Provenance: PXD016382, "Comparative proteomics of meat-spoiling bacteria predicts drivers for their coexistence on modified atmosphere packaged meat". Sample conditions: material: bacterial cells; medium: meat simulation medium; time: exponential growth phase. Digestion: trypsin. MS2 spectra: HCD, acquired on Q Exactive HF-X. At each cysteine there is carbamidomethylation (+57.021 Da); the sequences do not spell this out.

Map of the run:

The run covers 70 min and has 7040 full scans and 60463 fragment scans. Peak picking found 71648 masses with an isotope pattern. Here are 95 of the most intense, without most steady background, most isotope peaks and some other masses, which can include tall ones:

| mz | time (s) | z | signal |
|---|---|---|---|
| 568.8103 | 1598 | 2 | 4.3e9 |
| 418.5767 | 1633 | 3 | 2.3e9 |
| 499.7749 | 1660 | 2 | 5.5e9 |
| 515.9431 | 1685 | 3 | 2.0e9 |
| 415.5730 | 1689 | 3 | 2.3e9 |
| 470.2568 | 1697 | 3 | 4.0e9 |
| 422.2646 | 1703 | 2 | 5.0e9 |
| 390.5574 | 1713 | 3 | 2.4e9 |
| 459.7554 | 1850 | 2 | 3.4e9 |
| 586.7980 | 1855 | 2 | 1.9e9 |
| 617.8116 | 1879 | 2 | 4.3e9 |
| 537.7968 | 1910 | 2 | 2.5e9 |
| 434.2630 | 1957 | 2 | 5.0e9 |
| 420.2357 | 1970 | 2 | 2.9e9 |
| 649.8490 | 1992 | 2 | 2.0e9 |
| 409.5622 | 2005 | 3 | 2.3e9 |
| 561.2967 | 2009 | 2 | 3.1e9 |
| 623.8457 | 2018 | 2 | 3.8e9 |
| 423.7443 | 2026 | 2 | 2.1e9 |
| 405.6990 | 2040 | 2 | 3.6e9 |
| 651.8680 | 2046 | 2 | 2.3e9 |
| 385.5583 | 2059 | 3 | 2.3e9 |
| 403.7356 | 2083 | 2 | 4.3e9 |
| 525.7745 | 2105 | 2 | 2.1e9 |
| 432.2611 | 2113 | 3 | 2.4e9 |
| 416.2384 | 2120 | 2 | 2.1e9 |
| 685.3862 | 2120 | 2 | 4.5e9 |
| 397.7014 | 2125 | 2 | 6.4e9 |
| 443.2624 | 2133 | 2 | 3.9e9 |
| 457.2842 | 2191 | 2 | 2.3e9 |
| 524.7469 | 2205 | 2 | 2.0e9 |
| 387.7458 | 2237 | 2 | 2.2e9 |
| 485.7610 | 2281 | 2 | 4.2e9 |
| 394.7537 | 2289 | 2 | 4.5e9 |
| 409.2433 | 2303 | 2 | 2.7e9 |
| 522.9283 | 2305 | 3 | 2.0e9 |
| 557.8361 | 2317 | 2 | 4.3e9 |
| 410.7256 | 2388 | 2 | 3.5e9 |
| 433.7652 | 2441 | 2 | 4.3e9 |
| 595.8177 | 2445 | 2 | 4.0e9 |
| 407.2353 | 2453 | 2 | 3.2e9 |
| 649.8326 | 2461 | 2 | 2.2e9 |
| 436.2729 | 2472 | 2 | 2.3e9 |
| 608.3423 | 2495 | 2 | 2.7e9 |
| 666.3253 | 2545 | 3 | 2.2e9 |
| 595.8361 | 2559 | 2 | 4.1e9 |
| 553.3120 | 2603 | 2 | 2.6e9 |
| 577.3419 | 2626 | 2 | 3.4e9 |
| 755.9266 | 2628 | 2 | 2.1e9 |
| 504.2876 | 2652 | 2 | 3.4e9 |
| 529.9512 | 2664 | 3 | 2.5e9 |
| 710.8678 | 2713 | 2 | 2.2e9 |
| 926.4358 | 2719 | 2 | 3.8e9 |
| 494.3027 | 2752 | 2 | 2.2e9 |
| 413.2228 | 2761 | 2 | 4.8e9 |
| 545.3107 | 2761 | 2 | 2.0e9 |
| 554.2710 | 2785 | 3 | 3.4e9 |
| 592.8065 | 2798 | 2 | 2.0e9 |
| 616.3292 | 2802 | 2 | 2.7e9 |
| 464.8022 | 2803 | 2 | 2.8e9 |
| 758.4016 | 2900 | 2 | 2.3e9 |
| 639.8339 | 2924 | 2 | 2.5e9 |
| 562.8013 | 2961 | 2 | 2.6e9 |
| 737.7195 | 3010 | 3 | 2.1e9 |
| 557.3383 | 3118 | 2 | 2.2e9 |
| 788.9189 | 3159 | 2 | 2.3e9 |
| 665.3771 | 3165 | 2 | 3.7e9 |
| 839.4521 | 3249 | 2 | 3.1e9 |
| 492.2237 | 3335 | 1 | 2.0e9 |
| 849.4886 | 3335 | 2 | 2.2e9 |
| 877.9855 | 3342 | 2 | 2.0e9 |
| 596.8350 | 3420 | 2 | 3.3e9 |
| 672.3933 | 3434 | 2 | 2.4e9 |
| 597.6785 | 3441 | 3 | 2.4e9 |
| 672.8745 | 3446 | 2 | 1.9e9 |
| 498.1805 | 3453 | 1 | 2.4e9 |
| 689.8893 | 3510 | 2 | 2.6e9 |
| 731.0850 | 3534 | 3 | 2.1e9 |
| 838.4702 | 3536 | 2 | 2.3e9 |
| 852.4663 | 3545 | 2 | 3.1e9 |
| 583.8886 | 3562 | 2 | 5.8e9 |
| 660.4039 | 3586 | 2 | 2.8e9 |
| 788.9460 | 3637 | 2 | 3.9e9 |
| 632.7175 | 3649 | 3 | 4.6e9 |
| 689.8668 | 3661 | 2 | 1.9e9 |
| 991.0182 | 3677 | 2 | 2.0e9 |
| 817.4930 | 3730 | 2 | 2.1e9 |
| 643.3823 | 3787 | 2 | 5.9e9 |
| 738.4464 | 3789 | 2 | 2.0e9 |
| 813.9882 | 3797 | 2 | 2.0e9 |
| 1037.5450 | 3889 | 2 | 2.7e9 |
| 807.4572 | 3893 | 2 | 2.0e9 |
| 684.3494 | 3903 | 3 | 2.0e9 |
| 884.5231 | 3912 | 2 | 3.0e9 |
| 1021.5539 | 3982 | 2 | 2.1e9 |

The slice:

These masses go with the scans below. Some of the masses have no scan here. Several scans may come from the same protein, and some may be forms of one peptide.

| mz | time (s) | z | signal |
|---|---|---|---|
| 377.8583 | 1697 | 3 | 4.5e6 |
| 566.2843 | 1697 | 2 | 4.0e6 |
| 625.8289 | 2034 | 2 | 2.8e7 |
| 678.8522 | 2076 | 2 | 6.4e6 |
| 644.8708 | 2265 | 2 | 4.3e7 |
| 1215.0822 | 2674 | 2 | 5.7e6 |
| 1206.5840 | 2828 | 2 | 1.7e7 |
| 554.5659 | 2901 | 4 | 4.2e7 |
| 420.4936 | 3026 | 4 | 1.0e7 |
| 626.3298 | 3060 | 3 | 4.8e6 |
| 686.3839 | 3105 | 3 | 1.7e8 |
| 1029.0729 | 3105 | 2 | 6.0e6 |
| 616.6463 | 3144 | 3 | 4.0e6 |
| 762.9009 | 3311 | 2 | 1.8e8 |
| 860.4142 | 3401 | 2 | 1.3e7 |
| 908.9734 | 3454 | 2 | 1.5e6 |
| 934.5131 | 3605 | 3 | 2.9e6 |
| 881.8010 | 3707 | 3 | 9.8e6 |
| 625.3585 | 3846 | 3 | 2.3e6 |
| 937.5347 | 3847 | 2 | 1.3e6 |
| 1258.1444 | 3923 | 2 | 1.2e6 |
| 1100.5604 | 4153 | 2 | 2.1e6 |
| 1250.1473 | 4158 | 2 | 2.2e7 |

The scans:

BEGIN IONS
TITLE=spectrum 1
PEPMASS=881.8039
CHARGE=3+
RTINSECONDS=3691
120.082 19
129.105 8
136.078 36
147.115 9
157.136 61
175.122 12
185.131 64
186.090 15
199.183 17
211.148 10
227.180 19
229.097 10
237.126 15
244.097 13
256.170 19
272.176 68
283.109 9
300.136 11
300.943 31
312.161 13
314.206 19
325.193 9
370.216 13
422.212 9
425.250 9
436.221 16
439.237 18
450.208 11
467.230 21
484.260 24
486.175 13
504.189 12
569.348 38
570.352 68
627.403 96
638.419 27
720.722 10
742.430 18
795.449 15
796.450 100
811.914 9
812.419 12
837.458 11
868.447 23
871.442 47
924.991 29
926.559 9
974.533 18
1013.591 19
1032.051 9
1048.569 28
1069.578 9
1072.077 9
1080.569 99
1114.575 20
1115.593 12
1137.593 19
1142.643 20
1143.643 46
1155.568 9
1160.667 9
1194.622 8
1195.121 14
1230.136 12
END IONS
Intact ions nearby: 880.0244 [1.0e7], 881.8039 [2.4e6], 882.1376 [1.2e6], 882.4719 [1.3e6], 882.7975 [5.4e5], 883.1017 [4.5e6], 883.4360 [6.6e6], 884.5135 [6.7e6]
Proposed sequence: ALANNPDVLLM[Oxidation]DEAFSALDPLNRK
ID confidence: secure, 99%
Ion assignments: 147.115 (y1), 627.403 (y5), 314.206 (y5++), 742.430 (y6), 926.559 (y8), 1013.591 (y9), 1160.667 (y10), 811.914 (y14++), 868.447 (y15++), 924.991 (y16++), 974.533 (y17++), 1032.051 (y18++), 1080.569 (y19++), 1137.593 (y20++), 1194.622 (y21++), 1230.136 (y22++), 185.131 (b2), 256.170 (b3), 370.216 (b4), 484.260 (b5), 129.105 (y1-H2O), 1142.643 (y10-H2O), 1143.643 (y10-NH3), 1048.569 (y19-CH4SO++), 467.230 (b5-NH3), 157.136 (a2), 300.136 (internal-ANN), 312.161 (internal-PDV), 325.193 (internal-PLN), 425.250 (internal-PDVL), 120.082 (Imm-F), 812.419 (y14++ isotope), 1195.121 (y21++ isotope)

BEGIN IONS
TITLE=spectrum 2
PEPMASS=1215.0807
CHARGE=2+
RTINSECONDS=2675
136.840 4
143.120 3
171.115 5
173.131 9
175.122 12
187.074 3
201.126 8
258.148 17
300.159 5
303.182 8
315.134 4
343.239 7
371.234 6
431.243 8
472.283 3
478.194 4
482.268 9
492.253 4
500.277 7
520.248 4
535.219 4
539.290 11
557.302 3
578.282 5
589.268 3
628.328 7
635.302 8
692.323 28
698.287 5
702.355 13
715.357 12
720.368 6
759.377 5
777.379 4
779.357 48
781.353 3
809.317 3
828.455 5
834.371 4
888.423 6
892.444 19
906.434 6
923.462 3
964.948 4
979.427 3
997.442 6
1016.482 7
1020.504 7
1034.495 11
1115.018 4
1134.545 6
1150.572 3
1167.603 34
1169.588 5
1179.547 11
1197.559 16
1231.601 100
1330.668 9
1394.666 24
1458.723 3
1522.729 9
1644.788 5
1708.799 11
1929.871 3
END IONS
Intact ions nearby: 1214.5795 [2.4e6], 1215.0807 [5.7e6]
Proposed sequence: TVGLEGYGEQYPNQLSGGM[Oxidation]QQR isolated at M+1
ID confidence: secure, 99%
Ion assignments: 175.122 (y1), 303.182 (y2), 431.243 (y3), 578.282 (y4), 635.302 (y5), 692.323 (y6), 779.357 (y7), 892.444 (y8), 1020.504 (y9), 1134.545 (y10), 1231.601 (y11), 1394.666 (y12), 1522.729 (y13), 1708.799 (y15), 964.948 (y17++), 201.126 (b2), 258.148 (b3), 371.234 (b4), 500.277 (b5), 557.302 (b6), 720.368 (b7), 906.434 (b9), 1034.495 (b10), 1197.559 (b11), 628.328 (y6-CH4SO), 715.357 (y7-CH4SO), 1167.603 (y11-CH4SO), 1330.668 (y12-CH4SO), 1458.723 (y13-CH4SO), 1644.788 (y15-CH4SO), 482.268 (b5-H2O), 539.290 (b6-H2O), 702.355 (b7-H2O), 759.377 (b8-H2O), 888.423 (b9-H2O), 1016.482 (b10-H2O), 1179.547 (b11-H2O), 173.131 (a2), 343.239 (a4), 472.283 (a5), 143.120 (internal-GL-CO), 171.115 (internal-GL), 187.074 (internal-EG), 300.159 (internal-GLE), 315.134 (internal-GEQ)

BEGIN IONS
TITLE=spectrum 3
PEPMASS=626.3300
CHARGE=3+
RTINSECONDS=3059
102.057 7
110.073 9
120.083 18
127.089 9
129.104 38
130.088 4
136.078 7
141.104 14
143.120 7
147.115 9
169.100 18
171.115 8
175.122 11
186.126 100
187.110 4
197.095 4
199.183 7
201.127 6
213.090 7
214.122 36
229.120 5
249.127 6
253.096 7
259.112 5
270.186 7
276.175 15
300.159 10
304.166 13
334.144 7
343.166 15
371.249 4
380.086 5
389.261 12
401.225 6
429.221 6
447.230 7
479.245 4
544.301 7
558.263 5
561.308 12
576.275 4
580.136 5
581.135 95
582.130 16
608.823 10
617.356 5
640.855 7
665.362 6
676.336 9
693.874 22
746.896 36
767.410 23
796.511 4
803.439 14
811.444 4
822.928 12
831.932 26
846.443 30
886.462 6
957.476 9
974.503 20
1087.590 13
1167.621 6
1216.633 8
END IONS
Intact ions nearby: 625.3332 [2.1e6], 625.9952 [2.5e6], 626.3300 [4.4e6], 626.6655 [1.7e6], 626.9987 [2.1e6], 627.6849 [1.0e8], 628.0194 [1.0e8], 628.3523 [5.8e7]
Proposed sequence: NVEFGLEIQGIDKEER isolated at M+1
ID confidence: secure, 99%
Ion assignments: 175.122 (y1), 304.166 (y2), 561.308 (y4), 676.336 (y5), 846.443 (y7), 974.503 (y8), 1087.590 (y9), 544.301 (y9++), 1216.633 (y10), 608.823 (y10++), 665.362 (y11++), 693.874 (y12++), 767.410 (y13++), 831.932 (y14++), 214.122 (b2), 343.166 (b3), 957.476 (y8-NH3), 479.245 (y8-NH3++), 822.928 (y14-H2O++), 197.095 (b2-NH3), 186.126 (a2), 143.120 (internal-GL-CO), 171.115 (internal-GL), 201.127 (internal-VE-CO), 229.120 (internal-VE), 300.159 (internal-GLE), 334.144 (internal-EFG), 447.230 (internal-EFGL), 102.057 (Imm-E), 120.083 (Imm-F)

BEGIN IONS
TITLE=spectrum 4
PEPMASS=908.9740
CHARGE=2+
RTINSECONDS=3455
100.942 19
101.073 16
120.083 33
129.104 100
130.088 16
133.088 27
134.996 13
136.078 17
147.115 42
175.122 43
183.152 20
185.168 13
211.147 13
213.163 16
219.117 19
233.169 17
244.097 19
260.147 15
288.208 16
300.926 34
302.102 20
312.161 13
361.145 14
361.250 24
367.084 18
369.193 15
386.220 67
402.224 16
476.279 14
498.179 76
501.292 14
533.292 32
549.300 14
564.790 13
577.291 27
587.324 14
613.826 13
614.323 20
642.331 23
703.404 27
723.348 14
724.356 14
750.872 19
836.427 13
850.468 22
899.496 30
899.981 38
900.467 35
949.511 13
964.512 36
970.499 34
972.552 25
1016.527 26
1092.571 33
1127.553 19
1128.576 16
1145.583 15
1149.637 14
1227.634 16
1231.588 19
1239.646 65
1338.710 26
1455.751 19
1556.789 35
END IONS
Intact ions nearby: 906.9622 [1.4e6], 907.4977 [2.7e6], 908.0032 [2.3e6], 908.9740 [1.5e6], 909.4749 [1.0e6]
Proposed sequence: KMSMVFQNFGLFPNR isolated at M+1
ID confidence: secure, 99%
Ion assignments: 175.122 (y1), 386.220 (y3), 533.292 (y4), 703.404 (y6), 850.468 (y7), 964.512 (y8), 1092.571 (y9), 1239.646 (y10), 1338.710 (y11), 1556.789 (y13), 260.147 (b2), 577.291 (b5), 724.356 (b6), 642.331 (b11++), 369.193 (y3-NH3), 549.300 (a5), 101.073 (Imm-Q), 120.083 (Imm-F)

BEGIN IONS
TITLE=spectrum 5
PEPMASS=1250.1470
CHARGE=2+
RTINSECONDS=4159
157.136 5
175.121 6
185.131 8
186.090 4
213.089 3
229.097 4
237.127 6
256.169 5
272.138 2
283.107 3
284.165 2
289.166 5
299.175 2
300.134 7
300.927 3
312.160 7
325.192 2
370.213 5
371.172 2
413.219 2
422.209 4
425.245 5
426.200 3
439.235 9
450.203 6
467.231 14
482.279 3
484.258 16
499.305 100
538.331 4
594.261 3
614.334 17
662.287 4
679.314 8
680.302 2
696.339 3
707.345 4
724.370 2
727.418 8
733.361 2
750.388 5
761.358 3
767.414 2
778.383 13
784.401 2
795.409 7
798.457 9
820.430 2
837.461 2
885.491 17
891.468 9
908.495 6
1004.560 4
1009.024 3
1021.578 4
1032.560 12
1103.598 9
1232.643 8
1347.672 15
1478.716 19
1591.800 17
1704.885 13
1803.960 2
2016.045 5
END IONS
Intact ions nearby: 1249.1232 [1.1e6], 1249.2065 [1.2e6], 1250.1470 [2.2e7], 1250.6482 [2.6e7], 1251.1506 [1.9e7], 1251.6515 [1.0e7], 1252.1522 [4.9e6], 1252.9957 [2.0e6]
Relative to scan 1, this peptide measures about 144.11 Da lighter. The peaks in common include scan 1's b2, b3, b4 and b5.
Proposed sequence: ALANNPDVLLMDEAFSALDPLNR
ID confidence: secure, 99%
Ion assignments: 175.121 (y1), 289.166 (y2), 499.305 (y4), 614.334 (y5), 727.418 (y6), 798.457 (y7), 885.491 (y8), 1032.560 (y9), 1103.598 (y10), 1232.643 (y11), 1347.672 (y12), 1478.716 (y13), 1591.800 (y14), 1704.885 (y15), 1803.960 (y16), 2016.045 (y18), 185.131 (b2), 256.169 (b3), 370.213 (b4), 484.258 (b5), 696.339 (b7), 795.409 (b8), 908.495 (b9), 1021.578 (b10), 272.138 (y2-NH3), 482.279 (y4-NH3), 467.231 (b5-NH3), 679.314 (b7-NH3), 778.383 (b8-NH3), 891.468 (b9-NH3), 1004.560 (b10-NH3), 157.136 (a2), 767.414 (a8), 186.090 (internal-AN), 213.089 (internal-PD), 229.097 (internal-NN), 299.175 (internal-LAN), 300.134 (internal-ANN), 312.160 (internal-PDV), 325.192 (internal-PLN), 413.219 (internal-LANN), 425.245 (internal-PDVL), 538.331 (internal-PDVLL)

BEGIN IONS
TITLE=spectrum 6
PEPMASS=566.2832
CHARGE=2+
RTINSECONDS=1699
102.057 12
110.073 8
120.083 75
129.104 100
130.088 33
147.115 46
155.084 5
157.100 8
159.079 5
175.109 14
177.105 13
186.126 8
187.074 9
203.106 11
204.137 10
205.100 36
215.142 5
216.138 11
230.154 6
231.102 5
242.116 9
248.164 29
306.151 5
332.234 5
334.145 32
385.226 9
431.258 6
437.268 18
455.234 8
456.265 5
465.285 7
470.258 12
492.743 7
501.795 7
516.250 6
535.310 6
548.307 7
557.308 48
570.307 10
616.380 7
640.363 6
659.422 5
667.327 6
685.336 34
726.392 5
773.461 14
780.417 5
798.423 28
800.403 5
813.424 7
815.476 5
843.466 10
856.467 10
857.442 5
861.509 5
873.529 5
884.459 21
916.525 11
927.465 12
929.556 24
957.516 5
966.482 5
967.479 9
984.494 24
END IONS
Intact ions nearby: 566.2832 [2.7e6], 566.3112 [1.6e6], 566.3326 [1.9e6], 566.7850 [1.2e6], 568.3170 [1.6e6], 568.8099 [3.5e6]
Proposed sequence: FGEIDNAHTK
ID confidence: secure, 99%
Ion assignments: 147.115 (y1), 248.164 (y2), 385.226 (y3), 456.265 (y4), 570.307 (y5), 685.336 (y6), 798.423 (y7), 927.465 (y8), 984.494 (y9), 492.743 (y9++), 205.100 (b2), 334.145 (b3), 129.104 (y1-H2O), 130.088 (y1-NH3), 230.154 (y2-H2O), 667.327 (y6-H2O), 780.417 (y7-H2O), 455.234 (y8-H2O++), 966.482 (y9-H2O), 177.105 (a2), 306.151 (a3), 159.079 (internal-GE-CO), 187.074 (internal-GE), 102.057 (Imm-E), 110.073 (Imm-H), 120.083 (Imm-F)
Likely interfering peptide: TTGVNVEVGKK, charge 2, m/z 566.33; its peaks: 203.106 (b2), 332.234 (y3), 659.422 (y6), 773.461 (y7), 929.556 (y9)

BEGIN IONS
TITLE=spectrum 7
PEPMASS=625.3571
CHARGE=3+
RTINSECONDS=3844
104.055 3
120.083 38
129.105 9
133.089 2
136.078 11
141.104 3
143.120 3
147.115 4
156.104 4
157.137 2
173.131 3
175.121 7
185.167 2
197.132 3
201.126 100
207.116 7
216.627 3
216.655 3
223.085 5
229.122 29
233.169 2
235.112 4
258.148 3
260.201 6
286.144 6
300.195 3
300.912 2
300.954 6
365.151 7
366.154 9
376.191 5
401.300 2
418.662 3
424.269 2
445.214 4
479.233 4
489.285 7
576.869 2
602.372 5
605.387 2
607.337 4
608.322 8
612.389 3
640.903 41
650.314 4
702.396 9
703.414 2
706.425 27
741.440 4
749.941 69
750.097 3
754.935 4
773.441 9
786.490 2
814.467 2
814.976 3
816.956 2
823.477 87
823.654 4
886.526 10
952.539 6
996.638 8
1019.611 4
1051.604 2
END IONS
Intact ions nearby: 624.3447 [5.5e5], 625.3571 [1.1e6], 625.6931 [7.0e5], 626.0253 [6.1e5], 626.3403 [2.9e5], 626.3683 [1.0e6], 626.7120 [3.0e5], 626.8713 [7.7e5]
Proposed sequence: DIFSMGARPIALLNSLR
ID confidence: secure, 99%
Ion assignments: 175.121 (y1), 489.285 (y4), 602.372 (y5), 786.490 (y7), 996.638 (y9), 576.869 (y10++), 612.389 (y11++), 640.903 (y12++), 706.425 (y13++), 749.941 (y14++), 823.477 (y15++), 229.122 (b2), 376.191 (b3), 814.467 (y15-H2O++), 445.214 (b4-H2O), 201.126 (a2), 207.116 (internal-FS-CO), 235.112 (internal-FS), 366.154 (internal-FSM), 104.055 (Imm-M), 120.083 (Imm-F)

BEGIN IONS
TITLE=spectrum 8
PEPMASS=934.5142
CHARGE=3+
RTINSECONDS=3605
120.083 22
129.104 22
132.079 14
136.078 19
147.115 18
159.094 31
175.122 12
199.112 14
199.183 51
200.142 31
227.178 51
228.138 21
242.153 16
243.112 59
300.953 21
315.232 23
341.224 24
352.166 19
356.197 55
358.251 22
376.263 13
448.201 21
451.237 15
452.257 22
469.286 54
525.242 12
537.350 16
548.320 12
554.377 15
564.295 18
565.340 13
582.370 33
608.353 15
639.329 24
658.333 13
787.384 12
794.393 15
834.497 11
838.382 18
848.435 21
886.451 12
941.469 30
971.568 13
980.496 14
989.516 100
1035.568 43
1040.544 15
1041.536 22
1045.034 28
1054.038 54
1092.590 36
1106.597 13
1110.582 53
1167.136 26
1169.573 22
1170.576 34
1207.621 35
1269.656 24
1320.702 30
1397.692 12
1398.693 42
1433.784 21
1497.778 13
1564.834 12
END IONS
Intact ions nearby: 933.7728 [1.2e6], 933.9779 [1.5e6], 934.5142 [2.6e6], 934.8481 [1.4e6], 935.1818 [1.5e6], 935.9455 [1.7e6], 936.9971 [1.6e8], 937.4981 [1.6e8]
Proposed sequence: LLNQLIEPTSGAMLLDGENLATMTKK
ID confidence: secure, 99%
Ion assignments: 147.115 (y1), 376.263 (y3), 608.353 (y5), 1035.568 (y9), 1092.590 (y10), 1207.621 (y11), 1320.702 (y12), 1433.784 (y13), 1564.834 (y14), 989.516 (y19++), 1054.038 (y20++), 1110.582 (y21++), 1167.136 (y22++), 227.178 (b2), 341.224 (b3), 469.286 (b4), 582.370 (b5), 129.104 (y1-H2O), 358.251 (y3-H2O), 1045.034 (y20-H2O++), 452.257 (b4-NH3), 565.340 (b5-NH3), 199.183 (a2), 554.377 (a5), 199.112 (internal-PT), 200.142 (internal-LN-CO), 228.138 (internal-LN), 242.153 (internal-QL), 243.112 (internal-NQ), 356.197 (internal-LNQ)
Likely interfering peptide: GNPTVEVEVFTEAGGFGR, charge 2, m/z 933.48; its peaks: 175.122 (y1), 564.295 (y6), 794.393 (y8), 941.469 (y9), 1169.573 (y11), 1397.692 (y13)

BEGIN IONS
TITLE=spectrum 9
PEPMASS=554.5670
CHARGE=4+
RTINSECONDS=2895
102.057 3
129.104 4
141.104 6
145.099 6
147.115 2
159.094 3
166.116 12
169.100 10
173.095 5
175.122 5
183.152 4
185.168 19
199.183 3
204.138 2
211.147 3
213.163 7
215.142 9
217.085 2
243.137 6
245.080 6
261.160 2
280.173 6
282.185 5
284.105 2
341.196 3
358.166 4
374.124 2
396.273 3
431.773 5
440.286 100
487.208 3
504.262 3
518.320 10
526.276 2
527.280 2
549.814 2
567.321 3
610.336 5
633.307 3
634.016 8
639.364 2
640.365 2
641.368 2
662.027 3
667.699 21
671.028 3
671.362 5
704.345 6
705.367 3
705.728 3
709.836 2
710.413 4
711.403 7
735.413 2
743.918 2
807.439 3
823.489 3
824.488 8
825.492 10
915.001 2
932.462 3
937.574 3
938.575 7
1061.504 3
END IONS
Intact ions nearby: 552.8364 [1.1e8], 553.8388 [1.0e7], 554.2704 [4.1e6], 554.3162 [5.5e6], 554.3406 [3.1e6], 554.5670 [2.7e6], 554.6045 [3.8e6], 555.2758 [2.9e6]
Proposed sequence: VLTAENVMIRPTTIDIDRR isolated at M+2
ID confidence: probable, 85%
Ion assignments: 175.122 (y1), 166.116 (y2++), 280.173 (y4++), 743.918 (y12++), 567.321 (y14+++), 915.001 (y15++), 610.336 (y15+++), 634.016 (y16+++), 667.699 (y17+++), 213.163 (b2), 735.413 (y12-NH3++), 185.168 (a2), 549.814 (precursor-NH3++++), 102.057 (Imm-E)

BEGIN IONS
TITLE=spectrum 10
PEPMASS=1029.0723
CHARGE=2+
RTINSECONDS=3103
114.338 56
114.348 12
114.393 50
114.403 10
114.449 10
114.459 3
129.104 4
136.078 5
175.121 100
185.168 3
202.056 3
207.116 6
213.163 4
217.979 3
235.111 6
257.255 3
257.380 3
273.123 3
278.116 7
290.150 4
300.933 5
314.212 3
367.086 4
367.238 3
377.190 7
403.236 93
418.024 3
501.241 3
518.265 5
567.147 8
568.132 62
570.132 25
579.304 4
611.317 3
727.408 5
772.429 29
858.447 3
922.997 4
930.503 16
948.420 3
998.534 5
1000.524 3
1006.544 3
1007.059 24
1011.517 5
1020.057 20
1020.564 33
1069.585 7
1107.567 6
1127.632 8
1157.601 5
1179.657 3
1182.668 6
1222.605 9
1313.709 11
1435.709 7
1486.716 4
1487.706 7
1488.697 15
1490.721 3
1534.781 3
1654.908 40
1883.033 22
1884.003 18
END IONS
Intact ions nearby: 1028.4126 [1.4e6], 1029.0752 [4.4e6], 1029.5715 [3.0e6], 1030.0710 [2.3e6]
Proposed sequence: VLTAENVMIRPTTIDIDR
ID confidence: secure, 99%
Ion assignments: 175.121 (y1), 290.150 (y2), 403.236 (y3), 518.265 (y4), 930.503 (y8), 772.429 (y13++), 922.997 (y16++), 213.163 (b2), 314.212 (b3), 727.408 (b7), 858.447 (b8), 1127.632 (b10), 1654.908 (b15), 1883.033 (b17), 273.123 (y2-NH3), 501.241 (y4-NH3), 1069.585 (y9-NH3), 1182.668 (y10-NH3), 1313.709 (y11-NH3), 367.238 (b4-H2O), 611.317 (b6-NH3), 185.168 (a2), 1020.057 (precursor-H2O++), 1020.564 (precursor-NH3++)

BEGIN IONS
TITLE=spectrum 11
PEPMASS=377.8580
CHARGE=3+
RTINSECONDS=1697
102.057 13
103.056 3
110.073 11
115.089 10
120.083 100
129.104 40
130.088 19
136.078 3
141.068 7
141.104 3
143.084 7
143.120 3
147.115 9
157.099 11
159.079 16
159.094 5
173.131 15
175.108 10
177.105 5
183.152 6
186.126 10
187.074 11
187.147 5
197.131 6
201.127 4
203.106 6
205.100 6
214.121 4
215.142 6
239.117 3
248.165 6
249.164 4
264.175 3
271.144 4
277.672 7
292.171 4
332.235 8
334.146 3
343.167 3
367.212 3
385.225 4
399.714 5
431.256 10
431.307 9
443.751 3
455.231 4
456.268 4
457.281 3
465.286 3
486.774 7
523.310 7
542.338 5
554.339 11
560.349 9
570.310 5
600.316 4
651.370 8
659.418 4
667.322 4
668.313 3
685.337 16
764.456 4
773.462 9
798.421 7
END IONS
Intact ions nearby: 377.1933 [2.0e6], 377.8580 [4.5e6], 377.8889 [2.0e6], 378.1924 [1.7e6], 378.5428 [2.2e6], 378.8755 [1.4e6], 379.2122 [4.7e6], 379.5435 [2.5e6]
Same neutral mass as scan 6, at another charge and at about the same time. Recurring here: that scan's b3, y1, y2, y3, y4, y5, y6 and y7.
Proposed sequence: FGEIDNAHTK
ID confidence: secure, 99%
Ion assignments: 147.115 (y1), 248.165 (y2), 385.225 (y3), 456.268 (y4), 570.310 (y5), 685.337 (y6), 343.167 (y6++), 798.421 (y7), 399.714 (y7++), 205.100 (b2), 334.146 (b3), 129.104 (y1-H2O), 130.088 (y1-NH3), 367.212 (y3-H2O), 667.322 (y6-H2O), 668.313 (y6-NH3), 455.231 (y8-H2O++), 177.105 (a2), 102.057 (Imm-E), 110.073 (Imm-H), 120.083 (Imm-F)
Likely interfering peptide: TTGVNVEVGKK, charge 3, m/z 377.89; its peaks: 203.106 (b2), 332.235 (y3), 431.307 (y4), 560.349 (y5), 659.418 (y6), 773.462 (y7)

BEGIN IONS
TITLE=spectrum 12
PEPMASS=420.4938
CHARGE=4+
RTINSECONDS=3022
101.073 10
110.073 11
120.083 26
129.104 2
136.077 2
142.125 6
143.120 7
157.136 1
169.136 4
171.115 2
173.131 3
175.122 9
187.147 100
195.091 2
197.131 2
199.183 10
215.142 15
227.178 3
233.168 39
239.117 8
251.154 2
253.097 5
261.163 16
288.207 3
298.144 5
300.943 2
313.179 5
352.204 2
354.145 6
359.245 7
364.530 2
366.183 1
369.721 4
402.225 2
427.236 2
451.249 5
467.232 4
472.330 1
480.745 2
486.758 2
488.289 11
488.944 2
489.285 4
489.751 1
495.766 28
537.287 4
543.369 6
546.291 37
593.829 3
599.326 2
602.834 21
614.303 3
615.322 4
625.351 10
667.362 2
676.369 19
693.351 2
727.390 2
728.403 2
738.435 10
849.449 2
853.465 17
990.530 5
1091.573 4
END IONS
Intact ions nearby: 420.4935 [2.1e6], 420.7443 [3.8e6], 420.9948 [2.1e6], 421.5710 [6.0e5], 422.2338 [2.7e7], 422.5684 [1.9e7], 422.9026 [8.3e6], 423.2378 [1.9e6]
Proposed sequence: TIIFITHDLHEALR
ID confidence: secure, 99%
Ion assignments: 175.122 (y1), 288.207 (y2), 359.245 (y3), 488.289 (y4), 625.351 (y5), 313.179 (y5++), 738.435 (y6), 369.721 (y6++), 853.465 (y7), 427.236 (y7++), 990.530 (y8), 495.766 (y8++), 1091.573 (y9), 546.291 (y9++), 364.530 (y9+++), 602.834 (y10++), 402.225 (y10+++), 676.369 (y11++), 451.249 (y11+++), 488.944 (y12+++), 215.142 (b2), 486.758 (y8-H2O++), 537.287 (y9-H2O++), 593.829 (y10-H2O++), 667.362 (y11-H2O++), 197.131 (b2-H2O), 187.147 (a2), 199.183 (internal-II-CO), 227.178 (internal-II), 233.168 (internal-IF-CO), 239.117 (internal-TH), 251.154 (internal-LH), 253.097 (internal-HD), 261.163 (internal-IF), 352.204 (internal-ITH), 354.145 (internal-THD), 366.183 (internal-HDL), 467.232 (internal-ITHD), 110.073 (Imm-H), 120.083 (Imm-F)

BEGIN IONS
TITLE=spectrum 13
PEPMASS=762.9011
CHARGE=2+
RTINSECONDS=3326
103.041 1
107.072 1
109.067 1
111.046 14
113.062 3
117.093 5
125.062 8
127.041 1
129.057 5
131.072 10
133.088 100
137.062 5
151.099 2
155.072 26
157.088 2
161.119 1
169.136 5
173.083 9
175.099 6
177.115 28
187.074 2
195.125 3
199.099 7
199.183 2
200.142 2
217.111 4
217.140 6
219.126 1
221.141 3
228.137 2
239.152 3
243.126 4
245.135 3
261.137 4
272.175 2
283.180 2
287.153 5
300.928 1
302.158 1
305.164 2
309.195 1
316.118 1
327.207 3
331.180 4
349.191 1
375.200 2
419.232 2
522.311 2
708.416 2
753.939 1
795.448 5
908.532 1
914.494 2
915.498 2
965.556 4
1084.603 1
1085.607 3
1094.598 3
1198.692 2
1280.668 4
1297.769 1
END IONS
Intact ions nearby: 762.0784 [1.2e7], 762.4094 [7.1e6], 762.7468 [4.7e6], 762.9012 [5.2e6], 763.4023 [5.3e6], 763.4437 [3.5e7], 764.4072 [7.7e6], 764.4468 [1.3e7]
Proposed sequence: LMGEEGLSSVFVTR
ID confidence: probable, 90%
Ion assignments: 522.311 (y4), 708.416 (y6), 795.448 (y7), 908.532 (y8), 965.556 (y9), 1094.598 (y10), 1280.668 (y12), 245.135 (b2), 302.158 (b3), 217.140 (a2)

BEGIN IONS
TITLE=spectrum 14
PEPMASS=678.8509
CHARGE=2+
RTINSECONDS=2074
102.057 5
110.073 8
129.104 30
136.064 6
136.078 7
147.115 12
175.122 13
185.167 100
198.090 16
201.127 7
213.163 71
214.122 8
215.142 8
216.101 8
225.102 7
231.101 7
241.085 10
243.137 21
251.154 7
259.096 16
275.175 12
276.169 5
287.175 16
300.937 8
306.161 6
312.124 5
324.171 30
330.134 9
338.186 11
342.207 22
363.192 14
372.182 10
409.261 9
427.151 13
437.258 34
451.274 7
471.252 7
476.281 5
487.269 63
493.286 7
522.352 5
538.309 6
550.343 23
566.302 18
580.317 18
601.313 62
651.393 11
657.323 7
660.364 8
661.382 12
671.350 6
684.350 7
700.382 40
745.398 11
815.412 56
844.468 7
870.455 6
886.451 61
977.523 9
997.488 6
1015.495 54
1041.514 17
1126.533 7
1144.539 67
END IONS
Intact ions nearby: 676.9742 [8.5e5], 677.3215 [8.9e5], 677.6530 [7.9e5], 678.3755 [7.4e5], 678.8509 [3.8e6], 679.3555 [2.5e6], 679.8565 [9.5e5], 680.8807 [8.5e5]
Proposed sequence: ASGVGNSVM[Oxidation]YVGAK isolated at M+1
ID confidence: probable, 85%
Ion assignments: 147.115 (y1), 275.175 (y3), 684.350 (y6), 870.455 (y8), 1041.514 (y10), 216.101 (b3), 129.104 (y1-H2O), 201.127 (y2-NH3), 977.523 (y10-CH4SO), 198.090 (b3-H2O), 136.078 (Imm-Y)

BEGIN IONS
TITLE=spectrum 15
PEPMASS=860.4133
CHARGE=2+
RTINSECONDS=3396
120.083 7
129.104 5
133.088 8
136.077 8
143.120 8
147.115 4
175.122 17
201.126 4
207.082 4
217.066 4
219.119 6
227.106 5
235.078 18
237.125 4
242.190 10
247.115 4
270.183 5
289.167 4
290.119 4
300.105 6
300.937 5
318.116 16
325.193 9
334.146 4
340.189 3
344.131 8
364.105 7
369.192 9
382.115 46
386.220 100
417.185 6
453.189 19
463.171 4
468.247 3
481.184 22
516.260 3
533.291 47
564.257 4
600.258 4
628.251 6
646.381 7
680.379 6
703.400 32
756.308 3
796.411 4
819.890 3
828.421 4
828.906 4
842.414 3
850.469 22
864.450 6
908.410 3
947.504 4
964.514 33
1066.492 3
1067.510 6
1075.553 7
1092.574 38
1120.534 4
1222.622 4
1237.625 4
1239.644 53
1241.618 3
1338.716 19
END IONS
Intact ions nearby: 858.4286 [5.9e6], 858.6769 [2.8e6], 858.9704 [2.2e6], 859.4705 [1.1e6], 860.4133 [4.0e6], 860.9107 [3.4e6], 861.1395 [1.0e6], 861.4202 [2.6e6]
Proposed sequence: M[Oxidation]SM[Oxidation]VFQNFGLFPNR
ID confidence: secure, 99%
Ion assignments: 175.122 (y1), 289.167 (y2), 386.220 (y3), 533.291 (y4), 646.381 (y5), 703.400 (y6), 850.469 (y7), 964.514 (y8), 1092.574 (y9), 1239.644 (y10), 1338.716 (y11), 235.078 (b2), 382.115 (b3), 481.184 (b4), 628.251 (b5), 369.192 (y3-NH3), 516.260 (y4-NH3), 1075.553 (y9-NH3), 1222.622 (y10-NH3), 217.066 (b2-H2O), 318.116 (b3-CH4SO), 364.105 (b3-H2O), 417.185 (b4-CH4SO), 463.171 (b4-H2O), 564.257 (b5-CH4SO), 207.082 (a2), 453.189 (a4), 600.258 (a5), 219.119 (internal-M[Oxidation]V-CO), 247.115 (internal-M[Oxidation]V), 334.146 (internal-SM[Oxidation]V), 120.083 (Imm-F)

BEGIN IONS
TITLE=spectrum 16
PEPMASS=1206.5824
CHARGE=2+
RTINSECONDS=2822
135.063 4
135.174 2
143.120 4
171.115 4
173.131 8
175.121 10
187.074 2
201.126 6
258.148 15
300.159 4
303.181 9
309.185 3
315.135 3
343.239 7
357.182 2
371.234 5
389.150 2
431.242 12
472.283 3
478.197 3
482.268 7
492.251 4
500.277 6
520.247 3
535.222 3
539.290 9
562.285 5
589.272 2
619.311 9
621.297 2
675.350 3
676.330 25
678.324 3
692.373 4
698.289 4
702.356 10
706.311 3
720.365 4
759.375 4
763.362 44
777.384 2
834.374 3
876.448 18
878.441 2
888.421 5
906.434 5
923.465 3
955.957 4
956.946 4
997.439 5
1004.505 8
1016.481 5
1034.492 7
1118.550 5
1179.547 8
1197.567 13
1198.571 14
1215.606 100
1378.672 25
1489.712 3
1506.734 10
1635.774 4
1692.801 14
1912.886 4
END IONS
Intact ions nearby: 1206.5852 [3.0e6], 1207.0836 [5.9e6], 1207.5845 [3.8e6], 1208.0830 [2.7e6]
Proposed sequence: TVGLEGYGEQYPNQLSGGMQQR
ID confidence: secure, 99%
Ion assignments: 175.121 (y1), 303.181 (y2), 431.242 (y3), 562.285 (y4), 619.311 (y5), 676.330 (y6), 763.362 (y7), 876.448 (y8), 1004.505 (y9), 1118.550 (y10), 1215.606 (y11), 1378.672 (y12), 1506.734 (y13), 1635.774 (y14), 1692.801 (y15), 1912.886 (y17), 956.946 (y17++), 201.126 (b2), 258.148 (b3), 371.234 (b4), 500.277 (b5), 720.365 (b7), 777.384 (b8), 906.434 (b9), 1034.492 (b10), 1198.571 (y11-NH3), 1489.712 (y13-NH3), 482.268 (b5-H2O), 539.290 (b6-H2O), 702.356 (b7-H2O), 759.375 (b8-H2O), 888.421 (b9-H2O), 1016.481 (b10-H2O), 1179.547 (b11-H2O), 173.131 (a2), 343.239 (a4), 472.283 (a5), 692.373 (a7), 878.441 (a9), 1197.567 (precursor-H2O++), 143.120 (internal-GL-CO), 171.115 (internal-GL), 187.074 (internal-EG), 300.159 (internal-GLE), 315.135 (internal-GEQ), 357.182 (internal-GLEG), 478.197 (internal-YGEQ)

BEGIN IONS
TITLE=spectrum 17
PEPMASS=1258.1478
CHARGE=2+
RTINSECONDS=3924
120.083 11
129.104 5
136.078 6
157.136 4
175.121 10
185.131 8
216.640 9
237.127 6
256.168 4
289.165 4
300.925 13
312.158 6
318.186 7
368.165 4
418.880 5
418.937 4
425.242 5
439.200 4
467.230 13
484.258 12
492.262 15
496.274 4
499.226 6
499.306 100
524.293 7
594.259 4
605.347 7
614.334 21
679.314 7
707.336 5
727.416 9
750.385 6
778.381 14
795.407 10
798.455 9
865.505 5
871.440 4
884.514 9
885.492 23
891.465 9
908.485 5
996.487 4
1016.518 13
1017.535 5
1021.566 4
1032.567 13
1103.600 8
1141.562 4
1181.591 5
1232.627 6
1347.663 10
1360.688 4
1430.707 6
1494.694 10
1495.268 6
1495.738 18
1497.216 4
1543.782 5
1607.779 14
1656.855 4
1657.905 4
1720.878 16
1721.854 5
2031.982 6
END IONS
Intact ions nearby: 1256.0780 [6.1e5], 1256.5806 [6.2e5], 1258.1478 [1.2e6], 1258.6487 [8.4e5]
Compared with scan 5, this peptide measures about 16.00 Da heavier. Shared peaks include scan 5's y5, y6, y7, y8, y9, y10, y11 and y12. Shifted by that mass: scan 5's y13 to 1494.694, y14 to 1607.779, y15 to 1720.878.
Proposed sequence: ALANNPDVLLM[Oxidation]DEAFSALDPLNR
ID confidence: secure, 99%
Ion assignments: 175.121 (y1), 289.165 (y2), 499.306 (y4), 614.334 (y5), 727.416 (y6), 798.455 (y7), 885.492 (y8), 1032.567 (y9), 1103.600 (y10), 1232.627 (y11), 1347.663 (y12), 1494.694 (y13), 1607.779 (y14), 1720.878 (y15), 1016.518 (y18++), 185.131 (b2), 256.168 (b3), 484.258 (b5), 795.407 (b8), 908.485 (b9), 1021.566 (b10), 1430.707 (y13-CH4SO), 1543.782 (y14-CH4SO), 467.230 (b5-NH3), 679.314 (b7-NH3), 778.381 (b8-NH3), 891.465 (b9-NH3), 157.136 (a2), 312.158 (internal-PDV), 425.242 (internal-PDVL), 120.083 (Imm-F)

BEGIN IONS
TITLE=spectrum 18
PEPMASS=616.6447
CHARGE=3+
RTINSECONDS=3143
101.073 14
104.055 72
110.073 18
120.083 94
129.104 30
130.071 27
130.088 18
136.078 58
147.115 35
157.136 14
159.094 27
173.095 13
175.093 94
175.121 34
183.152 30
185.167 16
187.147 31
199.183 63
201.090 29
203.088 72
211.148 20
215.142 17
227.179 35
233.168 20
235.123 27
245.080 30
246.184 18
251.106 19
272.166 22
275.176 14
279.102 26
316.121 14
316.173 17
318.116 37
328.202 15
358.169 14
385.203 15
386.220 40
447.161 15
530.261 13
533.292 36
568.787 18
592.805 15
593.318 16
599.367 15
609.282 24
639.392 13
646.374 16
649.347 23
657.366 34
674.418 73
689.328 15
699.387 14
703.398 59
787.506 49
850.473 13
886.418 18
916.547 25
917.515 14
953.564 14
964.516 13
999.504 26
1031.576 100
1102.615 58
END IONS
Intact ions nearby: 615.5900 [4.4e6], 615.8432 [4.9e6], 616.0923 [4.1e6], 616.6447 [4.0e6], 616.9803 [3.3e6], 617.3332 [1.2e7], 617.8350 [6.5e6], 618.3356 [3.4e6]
Relative to scan 15, this peptide measures about 128.10 Da heavier. The peaks in common include scan 15's y1, y3, y4, y5, y6, y7 and y8. Moved by the same mass: that scan's b4 to 609.282 (b5 here).
Proposed sequence: KM[Oxidation]SM[Oxidation]VFQNFGLFPNR
ID confidence: secure, 99%
Ion assignments: 175.121 (y1), 386.220 (y3), 533.292 (y4), 646.374 (y5), 703.398 (y6), 850.473 (y7), 964.516 (y8), 609.282 (b5), 101.073 (Imm-Q), 104.055 (Imm-M), 120.083 (Imm-F)
Likely interfering peptide: MADELSELVVK, charge 2, m/z 617.33; its peaks: 147.115 (y1), 203.088 (b2), 246.184 (y2), 318.116 (b3), 447.161 (b4), 674.418 (y6), 787.506 (y7), 916.547 (y8), 1031.576 (y9), 1102.615 (y10)

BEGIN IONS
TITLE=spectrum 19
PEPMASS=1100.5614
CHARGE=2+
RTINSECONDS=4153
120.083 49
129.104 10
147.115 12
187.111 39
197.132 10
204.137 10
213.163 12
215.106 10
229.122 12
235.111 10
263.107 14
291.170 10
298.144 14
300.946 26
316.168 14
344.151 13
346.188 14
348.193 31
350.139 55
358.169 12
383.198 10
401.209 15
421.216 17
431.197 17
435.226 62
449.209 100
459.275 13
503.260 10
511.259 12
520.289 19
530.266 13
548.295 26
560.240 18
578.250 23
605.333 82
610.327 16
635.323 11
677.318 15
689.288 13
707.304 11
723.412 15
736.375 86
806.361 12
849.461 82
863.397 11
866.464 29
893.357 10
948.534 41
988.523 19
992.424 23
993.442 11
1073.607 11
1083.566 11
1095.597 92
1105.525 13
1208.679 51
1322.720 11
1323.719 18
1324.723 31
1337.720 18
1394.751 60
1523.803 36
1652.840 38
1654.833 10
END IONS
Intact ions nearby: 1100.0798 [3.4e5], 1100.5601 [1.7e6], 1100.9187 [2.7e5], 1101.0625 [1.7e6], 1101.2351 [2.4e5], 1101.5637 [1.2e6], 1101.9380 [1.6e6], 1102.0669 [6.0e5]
Proposed sequence: VSFDVEEGEIFVIMGLSGSGK
ID confidence: secure, 99%
Ion assignments: 147.115 (y1), 204.137 (y2), 291.170 (y3), 348.193 (y4), 435.226 (y5), 605.333 (y7), 736.375 (y8), 849.461 (y9), 948.534 (y10), 1095.597 (y11), 548.295 (y11++), 1208.679 (y12), 1337.720 (y13), 1394.751 (y14), 1523.803 (y15), 1652.840 (y16), 187.111 (b2), 449.209 (b4), 677.318 (b6), 806.361 (b7), 863.397 (b8), 992.424 (b9), 1105.525 (b10), 129.104 (y1-H2O), 316.168 (b3-H2O), 431.197 (b4-H2O), 530.266 (b5-H2O), 421.216 (a4), 213.163 (internal-VI), 215.106 (internal-DV), 229.122 (internal-VE), 235.111 (internal-SF), 263.107 (internal-FD), 344.151 (internal-DVE), 350.139 (internal-SFD), 120.083 (Imm-F)

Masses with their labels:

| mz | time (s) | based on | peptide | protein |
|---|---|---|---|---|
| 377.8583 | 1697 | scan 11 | FGEIDNAHTK | purL |
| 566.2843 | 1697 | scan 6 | FGEIDNAHTK | purL |
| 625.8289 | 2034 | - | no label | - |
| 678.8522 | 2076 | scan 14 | ASGVGNSVM[Oxidation]YVGAK isolated at M+1 | purL |
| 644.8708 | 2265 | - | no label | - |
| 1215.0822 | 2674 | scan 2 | TVGLEGYGEQYPNQLSGGM[Oxidation]QQR isolated at M+1 | opuAA |
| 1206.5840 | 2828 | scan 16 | TVGLEGYGEQYPNQLSGGMQQR | opuAA |
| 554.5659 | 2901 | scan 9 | VLTAENVMIRPTTIDIDRR isolated at M+2 | opuAA |
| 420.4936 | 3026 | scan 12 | TIIFITHDLHEALR | opuAA |
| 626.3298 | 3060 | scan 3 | NVEFGLEIQGIDKEER isolated at M+1 | opuAA |
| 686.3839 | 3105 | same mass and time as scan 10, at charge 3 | VLTAENVMIRPTTIDIDR | opuAA |
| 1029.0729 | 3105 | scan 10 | VLTAENVMIRPTTIDIDR | opuAA |
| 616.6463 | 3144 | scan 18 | KM[Oxidation]SM[Oxidation]VFQNFGLFPNR | opuAA |
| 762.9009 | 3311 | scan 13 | LMGEEGLSSVFVTR | opuAA |
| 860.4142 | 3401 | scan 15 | M[Oxidation]SM[Oxidation]VFQNFGLFPNR | opuAA |
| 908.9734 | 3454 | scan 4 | KMSMVFQNFGLFPNR isolated at M+1 | opuAA |
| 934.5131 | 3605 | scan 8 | LLNQLIEPTSGAMLLDGENLATMTKK | opuAA |
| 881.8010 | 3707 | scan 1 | ALANNPDVLLM[Oxidation]DEAFSALDPLNRK | opuAA |
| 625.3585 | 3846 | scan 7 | DIFSMGARPIALLNSLR | purL |
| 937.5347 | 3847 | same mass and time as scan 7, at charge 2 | DIFSMGARPIALLNSLR | purL |
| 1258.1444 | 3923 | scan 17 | ALANNPDVLLM[Oxidation]DEAFSALDPLNR | opuAA |
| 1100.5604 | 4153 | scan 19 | VSFDVEEGEIFVIMGLSGSGK | opuAA |
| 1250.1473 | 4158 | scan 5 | ALANNPDVLLMDEAFSALDPLNR | opuAA |

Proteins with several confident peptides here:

- Scans 1, 2, 3, 4, 5, 8, 9, 10, 12, 13, 15, 16, 17, 18 and 19: 12 peptides of Quaternary amine transport ATP-binding protein (opuAA, A0A1D2KA31). These scans cover residues 46-66, 72-97, 106-120, 125-140, 150-171, 177-200, 216-229, 272-290 and 298-311 of its 394 residues.
- Scans 6, 7, 11 and 14: 3 peptides of Phosphoribosylformylglycinamidine synthase subunit PurL (purL, A0A1D2LE28). These scans cover residues 122-148 and 204-217 of its 739 residues.